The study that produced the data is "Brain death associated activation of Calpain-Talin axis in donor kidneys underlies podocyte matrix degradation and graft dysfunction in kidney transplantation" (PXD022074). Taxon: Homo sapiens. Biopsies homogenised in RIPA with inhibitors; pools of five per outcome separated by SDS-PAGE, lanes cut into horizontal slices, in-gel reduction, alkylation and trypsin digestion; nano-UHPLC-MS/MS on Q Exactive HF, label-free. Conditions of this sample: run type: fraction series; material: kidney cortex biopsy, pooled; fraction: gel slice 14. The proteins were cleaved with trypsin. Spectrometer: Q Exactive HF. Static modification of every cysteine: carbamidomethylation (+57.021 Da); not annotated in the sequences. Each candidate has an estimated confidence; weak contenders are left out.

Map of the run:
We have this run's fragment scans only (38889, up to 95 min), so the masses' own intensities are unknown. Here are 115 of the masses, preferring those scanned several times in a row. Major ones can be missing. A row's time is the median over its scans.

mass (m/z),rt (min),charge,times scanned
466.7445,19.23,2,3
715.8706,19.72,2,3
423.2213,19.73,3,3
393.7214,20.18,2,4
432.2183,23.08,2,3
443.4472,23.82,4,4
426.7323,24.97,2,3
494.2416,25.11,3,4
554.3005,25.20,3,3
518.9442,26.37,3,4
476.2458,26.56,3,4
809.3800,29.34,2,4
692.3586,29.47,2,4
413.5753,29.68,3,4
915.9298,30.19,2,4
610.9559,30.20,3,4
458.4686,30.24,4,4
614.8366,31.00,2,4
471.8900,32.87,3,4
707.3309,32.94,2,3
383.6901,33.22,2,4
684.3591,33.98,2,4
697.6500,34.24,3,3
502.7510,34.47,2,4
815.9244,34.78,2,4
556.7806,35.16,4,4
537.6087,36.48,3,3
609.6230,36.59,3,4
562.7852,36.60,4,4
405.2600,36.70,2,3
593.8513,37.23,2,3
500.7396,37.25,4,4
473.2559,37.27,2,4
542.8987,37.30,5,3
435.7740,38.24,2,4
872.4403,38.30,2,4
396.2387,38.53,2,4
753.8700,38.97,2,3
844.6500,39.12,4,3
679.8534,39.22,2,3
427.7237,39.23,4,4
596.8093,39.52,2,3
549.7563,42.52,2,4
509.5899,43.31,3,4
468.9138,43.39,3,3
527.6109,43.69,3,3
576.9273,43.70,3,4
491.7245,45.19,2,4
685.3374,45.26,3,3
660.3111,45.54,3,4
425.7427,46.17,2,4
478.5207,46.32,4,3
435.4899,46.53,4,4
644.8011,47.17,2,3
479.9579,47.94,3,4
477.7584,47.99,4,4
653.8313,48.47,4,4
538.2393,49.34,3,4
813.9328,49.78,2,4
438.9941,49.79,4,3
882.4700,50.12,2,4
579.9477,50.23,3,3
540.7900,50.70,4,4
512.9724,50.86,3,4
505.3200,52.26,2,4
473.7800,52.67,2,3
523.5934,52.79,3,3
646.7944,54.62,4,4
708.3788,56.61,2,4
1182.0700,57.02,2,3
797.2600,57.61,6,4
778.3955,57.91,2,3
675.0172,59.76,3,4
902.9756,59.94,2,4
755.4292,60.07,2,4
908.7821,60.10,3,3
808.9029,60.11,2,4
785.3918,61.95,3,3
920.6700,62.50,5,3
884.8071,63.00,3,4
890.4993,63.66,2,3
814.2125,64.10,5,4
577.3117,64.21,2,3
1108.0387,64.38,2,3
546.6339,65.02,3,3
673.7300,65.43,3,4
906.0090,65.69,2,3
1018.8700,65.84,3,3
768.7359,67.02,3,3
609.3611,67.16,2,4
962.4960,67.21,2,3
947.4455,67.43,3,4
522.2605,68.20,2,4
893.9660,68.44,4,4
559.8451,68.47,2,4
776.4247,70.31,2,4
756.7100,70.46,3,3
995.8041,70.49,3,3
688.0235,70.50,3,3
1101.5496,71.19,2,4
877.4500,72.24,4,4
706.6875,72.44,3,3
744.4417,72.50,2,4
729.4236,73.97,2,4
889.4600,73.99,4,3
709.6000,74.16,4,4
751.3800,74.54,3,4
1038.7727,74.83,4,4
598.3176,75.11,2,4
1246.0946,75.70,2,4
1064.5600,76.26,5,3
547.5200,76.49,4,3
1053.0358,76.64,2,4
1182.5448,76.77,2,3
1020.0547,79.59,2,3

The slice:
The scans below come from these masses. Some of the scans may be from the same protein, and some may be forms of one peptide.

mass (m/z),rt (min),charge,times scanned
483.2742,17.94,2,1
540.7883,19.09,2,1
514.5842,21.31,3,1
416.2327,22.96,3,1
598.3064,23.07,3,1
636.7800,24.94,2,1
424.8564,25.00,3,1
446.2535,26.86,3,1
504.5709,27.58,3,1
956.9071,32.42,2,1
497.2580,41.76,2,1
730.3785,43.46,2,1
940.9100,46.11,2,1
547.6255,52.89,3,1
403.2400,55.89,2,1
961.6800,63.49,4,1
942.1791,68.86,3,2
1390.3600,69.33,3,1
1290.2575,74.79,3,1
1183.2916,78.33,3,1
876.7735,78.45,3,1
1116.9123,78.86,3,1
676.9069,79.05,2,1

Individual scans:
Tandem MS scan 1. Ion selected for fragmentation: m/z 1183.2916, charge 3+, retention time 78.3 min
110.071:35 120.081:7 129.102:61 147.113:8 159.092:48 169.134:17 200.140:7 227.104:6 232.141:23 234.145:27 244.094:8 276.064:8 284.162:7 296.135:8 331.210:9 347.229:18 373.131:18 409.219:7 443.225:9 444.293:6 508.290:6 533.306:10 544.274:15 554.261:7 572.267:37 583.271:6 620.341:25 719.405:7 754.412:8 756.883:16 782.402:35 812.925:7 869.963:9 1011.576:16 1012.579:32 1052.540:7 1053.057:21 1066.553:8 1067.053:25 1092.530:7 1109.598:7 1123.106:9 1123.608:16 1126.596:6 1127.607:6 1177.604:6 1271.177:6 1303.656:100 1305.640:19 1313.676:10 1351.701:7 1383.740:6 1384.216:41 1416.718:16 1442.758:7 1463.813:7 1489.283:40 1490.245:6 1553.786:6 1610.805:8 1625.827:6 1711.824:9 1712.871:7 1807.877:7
What each peak is:
* 110.071 = imm H
* 120.081 = imm F
* 129.102 = y1-H2O
* 147.113 = y1
* 159.092 = imm W
* 200.140 = b2
* 227.104 = internal EP
* 234.145 = y2
* 244.094 = internal GGE
* 296.135 = internal TGH
* 347.229 = y3
* 409.219 = internal TGHI
* 443.225 = b5
* 533.306 = y4
* 544.274 = y9-H2O++
* 554.261 = b6-H2O
* 572.267 = b6
* 620.341 = y5
* 719.405 = y6
* 754.412 = a8
* 782.402 = b8
* 812.925 = b15++
* 1066.553 = b20++
* 1123.106 = b21++
* 1123.608 = b21++ isotope
* 1177.604 = parent-NH3+++
* 1303.656 = y11
* 1383.740 = y24++
* 1416.718 = y12
* 1553.786 = y13
* 1610.805 = y14
Leading candidate: AKGGEEPLPEGLFWLLVTGHIPTEEQVSWLSK (prob. 0.90)
Protein: Citrate synthase, mitochondrial (CS, O75390)

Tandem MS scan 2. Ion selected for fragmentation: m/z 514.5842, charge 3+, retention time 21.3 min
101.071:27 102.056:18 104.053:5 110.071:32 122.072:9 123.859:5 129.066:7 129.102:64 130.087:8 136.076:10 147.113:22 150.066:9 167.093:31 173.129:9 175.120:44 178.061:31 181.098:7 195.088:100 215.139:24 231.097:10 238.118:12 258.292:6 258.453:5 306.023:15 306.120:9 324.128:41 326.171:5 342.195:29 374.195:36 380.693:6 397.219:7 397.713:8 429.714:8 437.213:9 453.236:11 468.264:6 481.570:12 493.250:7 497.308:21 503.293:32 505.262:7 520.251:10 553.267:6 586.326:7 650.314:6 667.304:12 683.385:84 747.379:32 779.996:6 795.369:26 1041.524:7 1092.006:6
What each peak is:
* 101.071 = imm Q
* 102.056 = imm E
* 104.053 = imm M
* 110.071 = imm H
* 167.093 = a2
* 175.120 = y1
* 195.088 = b2
* 215.139 = internal IT
* 231.097 = internal TE
* 306.120 = b3-H2O
* 324.128 = b3
* 342.195 = y6-CH4SO++
* 374.195 = y6++
* 429.714 = y7-NH3++
* 437.213 = b4
* 493.250 = parent-CH4SO+++
* 503.293 = y4
* 520.251 = b5-H2O
* 553.267 = y9++
* 586.326 = y5-CH4SO
* 667.304 = b6
* 683.385 = y6-CH4SO
* 747.379 = y6
* 795.369 = b7
Leading candidate: GHEITEQPM[Oxidation]KAER (prob. 0.99)
Protein: Arylsulfatase F (ARSF, P54793)

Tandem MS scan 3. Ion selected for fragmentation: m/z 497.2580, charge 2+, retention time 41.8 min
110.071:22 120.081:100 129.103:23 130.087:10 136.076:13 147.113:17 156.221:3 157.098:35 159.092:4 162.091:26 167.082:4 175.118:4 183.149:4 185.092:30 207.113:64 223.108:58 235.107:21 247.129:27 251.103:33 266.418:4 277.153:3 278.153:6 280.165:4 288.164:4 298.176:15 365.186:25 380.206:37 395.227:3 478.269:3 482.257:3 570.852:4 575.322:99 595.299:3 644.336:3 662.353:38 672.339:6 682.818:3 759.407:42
What each peak is:
* 120.081 = imm F
* 129.103 = y1-H2O
* 130.087 = y1-NH3
* 147.113 = y1
* 157.098 = internal SP-CO
* 167.082 = internal SP-H2O
* 185.092 = internal SP
* 207.113 = a2
* 235.107 = b2
* 278.153 = y2
* 280.165 = internal SPL-H2O
* 288.164 = y5++
* 298.176 = internal SPL
* 365.186 = y3
* 380.206 = y7++
* 395.227 = internal PSPL
* 478.269 = y4
* 482.257 = internal PSPLS
* 575.322 = y5
* 662.353 = y6
* 759.407 = y7
Leading candidate: FSPSPLSMK (prob. 0.99)
Protein: [Pyruvate dehydrogenase (acetyl-transferring)] kinase isozyme 2, mitochondrial (PDK2, Q15119) (or a close relative)

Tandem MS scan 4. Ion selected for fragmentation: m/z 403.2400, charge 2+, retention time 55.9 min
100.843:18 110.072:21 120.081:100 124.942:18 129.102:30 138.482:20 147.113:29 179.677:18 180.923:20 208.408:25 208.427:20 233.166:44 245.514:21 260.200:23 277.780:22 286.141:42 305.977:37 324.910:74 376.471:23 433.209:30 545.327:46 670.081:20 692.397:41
What each peak is: no assignments
Leading candidate: unidentified

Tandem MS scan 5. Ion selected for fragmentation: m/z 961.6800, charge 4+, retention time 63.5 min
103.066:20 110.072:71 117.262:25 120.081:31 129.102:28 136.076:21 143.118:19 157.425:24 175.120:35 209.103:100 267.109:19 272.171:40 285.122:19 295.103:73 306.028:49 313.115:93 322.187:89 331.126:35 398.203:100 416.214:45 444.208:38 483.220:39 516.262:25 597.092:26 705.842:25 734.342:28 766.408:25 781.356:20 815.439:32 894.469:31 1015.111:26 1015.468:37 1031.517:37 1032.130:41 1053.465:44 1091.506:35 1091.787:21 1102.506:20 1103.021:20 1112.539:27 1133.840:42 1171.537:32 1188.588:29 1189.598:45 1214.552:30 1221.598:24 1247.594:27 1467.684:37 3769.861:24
What each peak is:
* 110.072 = imm H
* 120.081 = imm F
* 136.076 = imm Y
* 175.120 = y1
* 313.115 = b4-H2O
* 331.126 = b4
* 416.214 = a5
* 444.208 = b5
* 483.220 = b6-H2O
* 516.262 = y8++
* 705.842 = y11++
* 734.342 = y12++
* 766.408 = y6
* 894.469 = y7
* 1015.468 = y25+++
* 1031.517 = y8
* 1091.506 = y27+++
* 1102.506 = y18++
* 1214.552 = y20++
* 1247.594 = y10
* 1467.684 = y12
Leading candidate: EGSGIGAIDSN[Deamidated]LDWSHNFTNM[Oxidation]LGYTDHQFTELTR (prob. 0.50) or EGSGIGAIDSNLDWSHNFTNM[Oxidation]LGYTDHQFTELTR as its M+1 isotope (prob. 0.30)
Protein: Citrate synthase, mitochondrial (CS, O75390), if the peptide is right

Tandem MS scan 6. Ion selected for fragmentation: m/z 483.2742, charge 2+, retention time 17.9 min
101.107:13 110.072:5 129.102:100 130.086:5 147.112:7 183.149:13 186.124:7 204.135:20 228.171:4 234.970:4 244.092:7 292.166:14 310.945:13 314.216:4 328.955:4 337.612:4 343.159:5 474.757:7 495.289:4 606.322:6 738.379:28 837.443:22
What each peak is:
* 101.107 = a1
* 129.102 = y1-H2O
* 130.086 = y1-NH3
* 147.112 = y1
* 186.124 = y2-H2O
* 204.135 = y2
* 228.171 = b2
* 314.216 = y3-H2O
* 343.159 = internal VDQ
* 474.757 = parent-NH3++
* 495.289 = y4
* 606.322 = y5-NH3
* 738.379 = y6
* 837.443 = y7
Leading candidate: KVDQYKGK (prob. 0.99)
Protein: Thioredoxin domain-containing protein 5 (TXNDC5, Q8NBS9)

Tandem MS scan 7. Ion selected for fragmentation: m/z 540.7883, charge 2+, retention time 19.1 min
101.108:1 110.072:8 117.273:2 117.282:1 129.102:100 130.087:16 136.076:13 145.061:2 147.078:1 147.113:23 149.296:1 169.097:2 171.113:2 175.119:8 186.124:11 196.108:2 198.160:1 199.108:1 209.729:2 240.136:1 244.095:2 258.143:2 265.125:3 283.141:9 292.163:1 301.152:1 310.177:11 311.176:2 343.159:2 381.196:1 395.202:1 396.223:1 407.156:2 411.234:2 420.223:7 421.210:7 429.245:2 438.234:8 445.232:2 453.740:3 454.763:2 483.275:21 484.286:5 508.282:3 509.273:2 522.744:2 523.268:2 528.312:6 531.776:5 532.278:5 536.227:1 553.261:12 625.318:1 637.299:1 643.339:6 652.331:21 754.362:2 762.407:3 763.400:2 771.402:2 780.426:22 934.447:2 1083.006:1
What each peak is:
* 101.108 = imm K
* 129.102 = y1-H2O
* 130.087 = y1-NH3
* 136.076 = imm Y
* 145.061 = a2
* 147.113 = y1
* 186.124 = internal GK
* 244.095 = internal DQ
* 283.141 = b3-H2O
* 292.163 = y2-H2O
* 301.152 = b3
* 310.177 = y2
* 343.159 = internal VDQ
* 407.156 = internal DQY
* 411.234 = b4-H2O
* 420.223 = y3-H2O
* 421.210 = y3-NH3
* 429.245 = b4
* 438.234 = y3
* 454.763 = y7++
* 483.275 = y8++
* 528.312 = b5
* 531.776 = parent-H2O++
* 532.278 = parent-NH3++
* 553.261 = y4
* 643.339 = b6
* 652.331 = y5
* 762.407 = y6-H2O
* 763.400 = y6-NH3
* 771.402 = b7
* 780.426 = y6
Leading candidate: DGKKVDQYK (prob. 0.99)
Protein: Thioredoxin domain-containing protein 5 (TXNDC5, Q8NBS9)

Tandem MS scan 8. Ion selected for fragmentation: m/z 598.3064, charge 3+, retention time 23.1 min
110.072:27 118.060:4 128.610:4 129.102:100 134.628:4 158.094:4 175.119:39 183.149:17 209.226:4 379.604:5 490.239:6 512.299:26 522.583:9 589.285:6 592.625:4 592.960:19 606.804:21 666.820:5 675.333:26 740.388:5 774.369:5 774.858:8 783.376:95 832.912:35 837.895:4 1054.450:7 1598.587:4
What each peak is:
* 110.072 = imm H
* 158.094 = y1-NH3
* 175.119 = y1
* 512.299 = y4
* 522.583 = y14+++
* 592.625 = parent-NH3+++
* 606.804 = y11++
* 666.820 = y12-NH3++
* 675.333 = y12++
* 774.369 = y14-H2O++
* 774.858 = y14-NH3++
* 783.376 = y14++
* 832.912 = y15++
Leading candidate: KVSEHSGGRDLDSLHR (prob. 0.90)
Protein: Thioredoxin domain-containing protein 5 (TXNDC5, Q8NBS9)

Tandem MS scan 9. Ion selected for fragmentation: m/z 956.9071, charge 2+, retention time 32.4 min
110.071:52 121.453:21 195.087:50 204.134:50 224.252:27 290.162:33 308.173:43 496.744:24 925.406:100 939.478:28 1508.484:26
What each peak is:
* 110.071 = imm H
* 195.087 = b2
* 204.134 = y2
* 290.162 = b3-H2O
* 308.173 = b3
Leading candidate: HGLYGDNVEEM[Oxidation]DSM[Oxidation]VGK (prob. 0.60)
Protein: Arylsulfatase F (ARSF, P54793), if the peptide is right

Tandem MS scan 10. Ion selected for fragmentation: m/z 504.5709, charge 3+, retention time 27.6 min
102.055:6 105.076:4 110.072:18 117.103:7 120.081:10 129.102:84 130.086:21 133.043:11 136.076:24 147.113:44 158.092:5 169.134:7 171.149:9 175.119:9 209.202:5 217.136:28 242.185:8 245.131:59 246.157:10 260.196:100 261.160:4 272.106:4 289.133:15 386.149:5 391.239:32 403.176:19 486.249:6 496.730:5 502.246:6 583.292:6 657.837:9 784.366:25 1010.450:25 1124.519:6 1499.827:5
What each peak is:
* 102.055 = imm E
* 129.102 = y1-H2O
* 130.086 = y1-NH3
* 133.043 = imm C(cam)
* 136.076 = imm Y
* 147.113 = y1
* 242.185 = y2-H2O
* 260.196 = y2
* 289.133 = internal CK
* 403.176 = internal CKN
* 496.730 = y8-H2O++
* 502.246 = b4
* 583.292 = y4
* 784.366 = y6
Leading candidate: VCKNPESNYCLK (prob. 0.99)
Protein: All-trans-retinol dehydrogenase [NAD(+)] ADH1B (ADH1B, P00325)

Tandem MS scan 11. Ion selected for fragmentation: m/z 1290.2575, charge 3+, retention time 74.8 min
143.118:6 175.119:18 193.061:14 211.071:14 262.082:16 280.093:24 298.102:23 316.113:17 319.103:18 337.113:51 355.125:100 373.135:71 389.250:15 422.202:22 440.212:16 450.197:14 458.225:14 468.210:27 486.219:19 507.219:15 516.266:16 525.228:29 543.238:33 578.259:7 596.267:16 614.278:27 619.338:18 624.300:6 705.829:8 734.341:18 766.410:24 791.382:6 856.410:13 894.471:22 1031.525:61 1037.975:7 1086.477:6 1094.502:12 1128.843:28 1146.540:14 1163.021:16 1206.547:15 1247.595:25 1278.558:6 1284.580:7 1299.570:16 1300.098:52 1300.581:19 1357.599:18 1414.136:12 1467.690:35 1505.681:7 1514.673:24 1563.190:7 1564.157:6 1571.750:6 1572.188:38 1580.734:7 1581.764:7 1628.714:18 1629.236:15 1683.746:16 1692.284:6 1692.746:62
What each peak is:
* 175.119 = y1
* 211.071 = b2-H2O
* 298.102 = b3-H2O
* 316.113 = b3
* 355.125 = b4-H2O
* 373.135 = b4
* 389.250 = y3
* 458.225 = a5
* 468.210 = b5-H2O
* 486.219 = b5
* 516.266 = y8++
* 525.228 = b6-H2O
* 543.238 = b6
* 596.267 = b7-H2O
* 614.278 = b7
* 619.338 = y5
* 624.300 = y10++
* 705.829 = y11++
* 734.341 = y12++
* 766.410 = y6
* 856.410 = y14++
* 894.471 = y7
* 1031.525 = y8
* 1094.502 = y18++
* 1146.540 = y9
* 1163.021 = y19++
* 1206.547 = y20++
* 1247.595 = y10
* 1284.580 = parent-NH3+++
* 1299.570 = y21++
* 1467.690 = y12
* 1505.681 = y25-NH3++
* 1563.190 = y26-NH3++
* 1683.746 = y29-NH3++
* 1692.284 = y29++
Leading candidate: [Acetyl]-EGSGIGAIDSNLDWSHNFTNMLGYTDHQFTELTR (prob. 0.90)
Protein: Citrate synthase, mitochondrial (CS, O75390)

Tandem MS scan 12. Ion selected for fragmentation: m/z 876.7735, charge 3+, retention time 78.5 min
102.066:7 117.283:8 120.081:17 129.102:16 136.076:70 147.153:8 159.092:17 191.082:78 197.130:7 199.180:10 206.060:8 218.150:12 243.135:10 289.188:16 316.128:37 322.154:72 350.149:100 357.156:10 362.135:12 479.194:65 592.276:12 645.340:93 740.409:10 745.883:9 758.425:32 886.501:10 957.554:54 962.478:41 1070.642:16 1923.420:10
What each peak is:
* 129.102 = y1-H2O
* 136.076 = imm Y
* 159.092 = imm W
* 218.150 = y2
* 243.135 = internal EL
* 289.188 = y3
* 316.128 = internal WE
* 322.154 = a2
* 350.149 = b2
* 479.194 = b3
* 592.276 = b4
* 645.340 = y6
* 758.425 = y7
* 957.554 = y9
* 962.478 = y17++
* 1070.642 = y10
Leading candidate: YWELIYEDSMDLIAKLPCVAAK (prob. 0.99)
Protein: Citrate synthase, mitochondrial (CS, O75390)

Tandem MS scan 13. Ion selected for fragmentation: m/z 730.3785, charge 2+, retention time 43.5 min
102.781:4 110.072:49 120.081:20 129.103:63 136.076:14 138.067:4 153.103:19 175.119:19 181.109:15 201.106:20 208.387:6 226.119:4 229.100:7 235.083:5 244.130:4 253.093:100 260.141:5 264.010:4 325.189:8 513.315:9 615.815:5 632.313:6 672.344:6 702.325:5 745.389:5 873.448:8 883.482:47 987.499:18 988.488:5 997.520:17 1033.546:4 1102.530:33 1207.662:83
What each peak is:
* 110.072 = imm H
* 175.119 = y1
* 226.119 = internal PGA
* 235.083 = b2-H2O
* 253.093 = b2
* 325.189 = internal PLN
* 513.315 = y5
* 883.482 = y8
* 997.520 = y9
* 1207.662 = y11
Leading candidate: HDPLNPLCPGAIR (prob. 0.90)
Protein: Galactose-1-phosphate uridylyltransferase (GALT, P07902)

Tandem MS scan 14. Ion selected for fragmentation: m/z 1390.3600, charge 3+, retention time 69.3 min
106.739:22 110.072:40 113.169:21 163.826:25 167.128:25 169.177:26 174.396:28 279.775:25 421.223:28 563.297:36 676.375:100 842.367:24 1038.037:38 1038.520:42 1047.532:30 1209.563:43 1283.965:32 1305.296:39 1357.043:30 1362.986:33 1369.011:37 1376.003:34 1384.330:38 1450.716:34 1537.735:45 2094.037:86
What each peak is:
* 110.072 = imm H
* 676.375 = b7
* 1038.037 = b19++
* 1038.520 = y20-H2O++
* 1047.532 = y20++
* 1209.563 = y11
* 1384.330 = parent-NH3+++
* 1450.716 = y14
* 1537.735 = y15
* 2094.037 = y20
Leading candidate: AALPSHVVTM[Oxidation]LDNFPTNLHPMSQLSAAVTALNSESNFAR as its M+1 isotope (prob. 0.35) or AALPSHVVTM[Oxidation]LDNFPTN[Deamidated]LHPMSQLSAAVTALNSESNFAR (prob. 0.10) or AALPSHVVTM[Oxidation]LDN[Deamidated]FPTNLHPMSQLSAAVTALNSESNFAR (prob. 0.10)
Protein: Citrate synthase, mitochondrial (CS, O75390), if the peptide is right

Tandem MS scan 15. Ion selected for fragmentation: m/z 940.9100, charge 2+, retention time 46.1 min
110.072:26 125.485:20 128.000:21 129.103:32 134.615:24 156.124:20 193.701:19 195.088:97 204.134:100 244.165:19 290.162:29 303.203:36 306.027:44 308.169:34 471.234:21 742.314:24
What each peak is:
* 110.072 = imm H
* 129.103 = y1-H2O
* 195.088 = b2
* 204.134 = y2
* 290.162 = b3-H2O
* 303.203 = y3
* 308.169 = b3
* 471.234 = b4
Leading candidate: HGLYGDNVEEMDSMVGK (prob. 0.90)
Protein: Arylsulfatase F (ARSF, P54793)

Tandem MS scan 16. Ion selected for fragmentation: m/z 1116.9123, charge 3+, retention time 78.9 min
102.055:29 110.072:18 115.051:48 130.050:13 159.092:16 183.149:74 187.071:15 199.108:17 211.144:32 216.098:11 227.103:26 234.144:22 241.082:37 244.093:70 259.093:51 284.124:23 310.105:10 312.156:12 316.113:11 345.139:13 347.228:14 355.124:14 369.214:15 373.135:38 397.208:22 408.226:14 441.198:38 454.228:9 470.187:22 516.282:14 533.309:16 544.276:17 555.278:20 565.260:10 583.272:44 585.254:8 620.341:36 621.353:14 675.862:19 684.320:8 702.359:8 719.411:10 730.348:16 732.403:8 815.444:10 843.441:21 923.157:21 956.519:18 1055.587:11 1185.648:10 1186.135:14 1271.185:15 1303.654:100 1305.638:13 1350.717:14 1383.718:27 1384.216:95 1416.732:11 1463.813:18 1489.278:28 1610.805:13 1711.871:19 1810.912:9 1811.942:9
Relative to scan 1, the neutral mass is about 199.14 Da lighter. The peaks in common include scan 1's y3, y4, y5, y6, y11, y12, y14 and y24++. Shifted by that mass: scan 1's b5 to 244.093 (b3 here), b6 to 373.135 (b4 here), b8 to 583.272 (b6 here).
What each peak is:
* 102.055 = imm E
* 110.072 = imm H
* 115.051 = b2
* 159.092 = imm W
* 183.149 = internal PL-CO
* 187.071 = internal GE
* 199.108 = internal PT
* 211.144 = internal PL
* 216.098 = a3
* 227.103 = internal EP
* 234.144 = y2
* 241.082 = internal EE-H2O
* 244.093 = b3
* 259.093 = internal EE
* 284.124 = internal PEG
* 316.113 = internal GEE
* 345.139 = a4
* 347.228 = y3
* 355.124 = b4-H2O
* 373.135 = b4
* 397.208 = internal LPEG
* 470.187 = b5
* 516.282 = y4-NH3
* 533.309 = y4
* 544.276 = y9-H2O++
* 555.278 = a6
* 565.260 = b6-H2O
* 583.272 = b6
* 585.254 = internal PTEEQ
* 620.341 = y5
* 684.320 = internal PTEEQV
* 719.411 = y6
* 1185.648 = y20++
* 1303.654 = y11
* 1383.718 = y24++
* 1416.732 = y12
* 1610.805 = y14
* 1711.871 = y15
* 1810.912 = y16
Leading candidate: GGEEPLPEGLFWLLVTGHIPTEEQVSWLSK (prob. 0.99)
Protein: Citrate synthase, mitochondrial (CS, O75390)

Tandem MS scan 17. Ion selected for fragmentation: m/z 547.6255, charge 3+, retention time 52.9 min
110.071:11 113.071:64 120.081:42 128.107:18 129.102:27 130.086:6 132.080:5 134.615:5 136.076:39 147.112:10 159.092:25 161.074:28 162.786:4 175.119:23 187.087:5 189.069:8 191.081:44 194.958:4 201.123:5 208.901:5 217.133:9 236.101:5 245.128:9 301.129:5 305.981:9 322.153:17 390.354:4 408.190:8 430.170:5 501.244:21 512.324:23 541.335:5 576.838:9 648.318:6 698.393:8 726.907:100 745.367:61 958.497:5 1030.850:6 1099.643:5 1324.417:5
What each peak is:
* 159.092 = imm W
* 161.074 = a2
* 175.119 = y1
* 189.069 = b2
* 301.129 = internal GGW
* 430.170 = internal GGWE
* 512.324 = y10++
* 541.335 = y5
* 576.838 = y11++
* 698.393 = y13++
* 726.907 = y14++
Leading candidate: GMGGWEGGIRVPGIVR (prob. 0.90)
Protein: Arylsulfatase F (ARSF, P54793)

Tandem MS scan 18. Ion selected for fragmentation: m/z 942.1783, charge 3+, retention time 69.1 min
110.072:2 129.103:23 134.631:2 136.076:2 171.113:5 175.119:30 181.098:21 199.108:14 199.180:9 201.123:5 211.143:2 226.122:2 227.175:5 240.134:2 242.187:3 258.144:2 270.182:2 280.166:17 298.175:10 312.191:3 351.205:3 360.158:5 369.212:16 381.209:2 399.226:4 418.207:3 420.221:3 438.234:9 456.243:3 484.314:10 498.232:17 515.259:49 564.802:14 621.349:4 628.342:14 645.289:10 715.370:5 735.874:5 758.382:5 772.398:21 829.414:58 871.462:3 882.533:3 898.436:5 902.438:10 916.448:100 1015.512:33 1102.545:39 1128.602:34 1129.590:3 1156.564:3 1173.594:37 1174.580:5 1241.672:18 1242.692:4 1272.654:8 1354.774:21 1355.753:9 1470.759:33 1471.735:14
What each peak is:
* 171.113 = internal VA
* 175.119 = y1
* 181.098 = internal PT-H2O
* 199.108 = internal PT
* 199.180 = a2
* 201.123 = internal SL
* 211.143 = internal LP
* 227.175 = b2
* 240.134 = internal KE-H2O
* 242.187 = internal IK
* 258.144 = internal KE
* 280.166 = internal PTV-H2O
* 298.175 = internal PTV
* 312.191 = internal LPT
* 360.158 = internal LMD
* 369.212 = internal PTVA
* 399.226 = internal PTSL
* 418.207 = y3
* 456.243 = internal KEPT
* 484.314 = b4
* 498.232 = y4-NH3
* 515.259 = y4
* 564.802 = b10++
* 621.349 = b11++
* 628.342 = y5
* 645.289 = internal PTSLMD
* 715.370 = y6
* 735.874 = y15++
* 772.398 = y7
* 829.414 = y8
* 882.533 = b8
* 898.436 = y9-H2O
* 916.448 = y9
* 1015.512 = y10
* 1102.545 = y11
* 1128.602 = b10
* 1156.564 = y12-NH3
* 1173.594 = y12
* 1241.672 = b11
* 1272.654 = y13
* 1354.774 = b12
* 1470.759 = y15
Leading candidate: LIKEPTSLMDILPTVASVSGGSLPQDR (prob. 0.99)
Protein: Arylsulfatase F (ARSF, P54793)

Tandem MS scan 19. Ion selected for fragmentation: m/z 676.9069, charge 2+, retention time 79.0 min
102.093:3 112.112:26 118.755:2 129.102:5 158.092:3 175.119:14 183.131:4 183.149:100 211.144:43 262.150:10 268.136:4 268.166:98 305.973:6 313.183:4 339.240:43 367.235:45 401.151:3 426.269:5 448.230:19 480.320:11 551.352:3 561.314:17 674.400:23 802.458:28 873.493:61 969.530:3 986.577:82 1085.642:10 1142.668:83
What each peak is:
* 158.092 = y1-NH3
* 175.119 = y1
* 183.149 = a2
* 211.144 = b2
* 262.150 = y2
* 268.166 = b3
* 339.240 = a4
* 367.235 = b4
* 426.269 = internal LAQL
* 448.230 = y3
* 480.320 = b5
* 551.352 = b6
* 561.314 = y4
* 674.400 = y5
* 802.458 = y6
* 873.493 = y7
* 986.577 = y8
* 1085.642 = y9
* 1142.668 = y10
Leading candidate: [Delta:H(2)C(2)]-ALGVLAQLIWSR (prob. 0.80)
Protein: Citrate synthase, mitochondrial (CS, O75390), if the peptide is right

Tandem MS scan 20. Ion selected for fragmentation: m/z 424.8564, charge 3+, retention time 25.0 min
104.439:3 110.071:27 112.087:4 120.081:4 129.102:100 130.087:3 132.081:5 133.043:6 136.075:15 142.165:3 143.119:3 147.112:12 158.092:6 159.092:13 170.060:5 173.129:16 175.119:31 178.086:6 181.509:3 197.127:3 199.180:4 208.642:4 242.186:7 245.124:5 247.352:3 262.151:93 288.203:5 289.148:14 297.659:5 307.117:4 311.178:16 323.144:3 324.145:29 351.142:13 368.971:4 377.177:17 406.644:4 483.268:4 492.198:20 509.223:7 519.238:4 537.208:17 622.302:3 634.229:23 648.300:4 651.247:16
What each peak is:
* 110.071 = imm H
* 112.087 = imm R-NH3
* 133.043 = imm C(cam)
* 158.092 = y1-NH3
* 159.092 = imm W
* 175.119 = y1
* 245.124 = y2-NH3
* 262.151 = y2
* 323.144 = internal HQG
* 324.145 = b2
* 377.177 = y3
* 492.198 = b4-NH3
* 509.223 = b4
* 537.208 = y4
* 622.302 = b5
* 634.229 = y5-NH3
* 651.247 = y5
Leading candidate: WHQGLNCDSR (prob. 0.99)
Protein: Arylsulfatase F (ARSF, P54793)

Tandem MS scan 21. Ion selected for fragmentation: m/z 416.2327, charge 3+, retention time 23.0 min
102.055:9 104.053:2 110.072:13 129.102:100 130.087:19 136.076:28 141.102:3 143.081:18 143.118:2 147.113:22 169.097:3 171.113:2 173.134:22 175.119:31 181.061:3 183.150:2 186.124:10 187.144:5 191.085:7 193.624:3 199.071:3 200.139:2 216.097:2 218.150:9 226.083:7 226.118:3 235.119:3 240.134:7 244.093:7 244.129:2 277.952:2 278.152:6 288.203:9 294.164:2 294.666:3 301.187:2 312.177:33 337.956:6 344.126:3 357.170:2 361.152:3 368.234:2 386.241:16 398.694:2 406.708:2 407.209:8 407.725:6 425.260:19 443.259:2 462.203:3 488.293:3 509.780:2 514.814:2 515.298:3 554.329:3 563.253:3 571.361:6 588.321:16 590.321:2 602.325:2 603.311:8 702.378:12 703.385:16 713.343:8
What each peak is:
* 104.053 = imm M
* 129.102 = y1-H2O
* 130.087 = y1-NH3
* 147.113 = y1
* 191.085 = a2
* 193.624 = y4++
* 200.139 = y2-H2O
* 218.150 = y2
* 386.241 = y4
* 462.203 = b4
* 514.814 = y10++
* 554.329 = y6-NH3
* 563.253 = b5
* 571.361 = y6
Leading candidate: SMKDTLGKPAAK (prob. 0.99)
Protein: Protein O-glucosyltransferase 1 (POGLUT1, Q8NBL1)

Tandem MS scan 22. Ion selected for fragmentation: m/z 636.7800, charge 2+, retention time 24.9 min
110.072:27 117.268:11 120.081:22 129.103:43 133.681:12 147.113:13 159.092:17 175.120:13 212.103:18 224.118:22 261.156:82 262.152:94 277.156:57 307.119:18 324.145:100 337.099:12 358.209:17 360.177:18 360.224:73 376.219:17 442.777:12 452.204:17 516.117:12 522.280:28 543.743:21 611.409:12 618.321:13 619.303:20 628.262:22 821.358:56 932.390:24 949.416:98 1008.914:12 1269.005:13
The same neutral mass as scan 20, in a different charge state and at about the same time. Recurring here: that scan's b2, y1 and y2.
What each peak is:
* 110.072 = imm H
* 159.092 = imm W
* 175.120 = y1
* 262.152 = y2
* 324.145 = b2
* 452.204 = b3
* 543.743 = y9++
* 628.262 = parent-NH3++
* 821.358 = y7
* 932.390 = y8-NH3
* 949.416 = y8
Leading candidate: WHQGLNCDSR (prob. 0.99)
Protein: Arylsulfatase F (ARSF, P54793)

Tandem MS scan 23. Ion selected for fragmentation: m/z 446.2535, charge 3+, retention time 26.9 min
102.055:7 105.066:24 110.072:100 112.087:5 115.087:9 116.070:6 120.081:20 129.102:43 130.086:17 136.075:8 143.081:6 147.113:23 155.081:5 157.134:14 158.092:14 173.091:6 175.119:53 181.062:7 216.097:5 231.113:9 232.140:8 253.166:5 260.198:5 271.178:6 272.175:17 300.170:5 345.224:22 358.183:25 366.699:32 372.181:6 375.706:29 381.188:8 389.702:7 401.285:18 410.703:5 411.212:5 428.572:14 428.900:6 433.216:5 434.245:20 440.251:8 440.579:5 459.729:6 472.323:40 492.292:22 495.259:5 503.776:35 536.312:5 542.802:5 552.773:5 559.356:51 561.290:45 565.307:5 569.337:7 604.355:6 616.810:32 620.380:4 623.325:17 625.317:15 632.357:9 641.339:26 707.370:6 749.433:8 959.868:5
What each peak is:
* 102.055 = a1
* 110.072 = imm H
* 112.087 = imm R-NH3
* 158.092 = y1-NH3
* 173.091 = a2
* 175.119 = y1
* 271.178 = y2-NH3
* 381.188 = b7-NH3++
* 389.702 = b7++
* 401.285 = y3
* 433.216 = b8++
* 434.245 = y8++
* 440.251 = parent-H2O+++
* 440.579 = parent-NH3+++
* 459.729 = b9-H2O++
* 472.323 = y4
* 503.776 = y9-NH3++
* 559.356 = y5
* 604.355 = y11++
* 623.325 = b6-H2O
* 641.339 = b6
Leading candidate: EALRGNHSALLR (prob. 0.99)
Protein: ABI gene family member 3 (ABI3, Q9P2A4)

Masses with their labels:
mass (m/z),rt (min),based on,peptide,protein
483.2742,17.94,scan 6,KVDQYKGK,TXNDC5
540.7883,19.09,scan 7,DGKKVDQYK,TXNDC5
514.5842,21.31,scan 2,GHEITEQPM[Oxidation]KAER,ARSF
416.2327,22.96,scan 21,SMKDTLGKPAAK,POGLUT1
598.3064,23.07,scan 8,KVSEHSGGRDLDSLHR,TXNDC5
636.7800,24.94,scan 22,WHQGLNCDSR,ARSF
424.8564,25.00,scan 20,WHQGLNCDSR,ARSF
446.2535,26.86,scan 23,EALRGNHSALLR,ABI3
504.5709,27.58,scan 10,VCKNPESNYCLK,ADH1B
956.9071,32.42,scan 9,HGLYGDNVEEM[Oxidation]DSM[Oxidation]VGK (uncertain),"ARSF, if the peptide is right"
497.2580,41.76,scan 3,FSPSPLSMK,PDK2 (or a close relative)
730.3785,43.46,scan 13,HDPLNPLCPGAIR,GALT
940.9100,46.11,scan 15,HGLYGDNVEEMDSMVGK,ARSF
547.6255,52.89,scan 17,GMGGWEGGIRVPGIVR,ARSF
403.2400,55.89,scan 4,unassigned,-
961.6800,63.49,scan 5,EGSGIGAIDSN[Deamidated]LDWSHNFTNM[Oxidation]LGYTDHQFTELTR (only a guess),"CS, if the peptide is right"
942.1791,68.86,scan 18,LIKEPTSLMDILPTVASVSGGSLPQDR,ARSF
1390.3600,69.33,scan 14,AALPSHVVTM[Oxidation]LDNFPTNLHPMSQLSAAVTALNSESNFAR as its M+1 isotope (only a guess),"CS, if the peptide is right"
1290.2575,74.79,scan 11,[Acetyl]-EGSGIGAIDSNLDWSHNFTNMLGYTDHQFTELTR,CS
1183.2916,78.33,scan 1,AKGGEEPLPEGLFWLLVTGHIPTEEQVSWLSK,CS
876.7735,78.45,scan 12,YWELIYEDSMDLIAKLPCVAAK,CS
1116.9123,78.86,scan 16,GGEEPLPEGLFWLLVTGHIPTEEQVSWLSK,CS
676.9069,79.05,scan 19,[Delta:H(2)C(2)]-ALGVLAQLIWSR (uncertain),"CS, if the peptide is right"

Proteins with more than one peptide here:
- Scans 1, 11, 12 and 16: 4 peptides of Citrate synthase, mitochondrial (CS, O75390). These scans cover residues 108-139, 194-215 and 223-256 of its 466 residues. Scans 5, 14 and 19 may belong here too.
- Scans 2, 15, 17, 18, 20 and 22: 5 peptides of Arylsulfatase F (ARSF, P54793). These scans cover residues 138-147, 250-262, 308-324, 371-386 and 396-422 of its 590 residues. Scan 9 may belong here too.
- Scans 6, 7 and 8: 3 peptides of Thioredoxin domain-containing protein 5 (TXNDC5, Q8NBS9). These scans cover residues 270-280 and 407-422 of its 432 residues.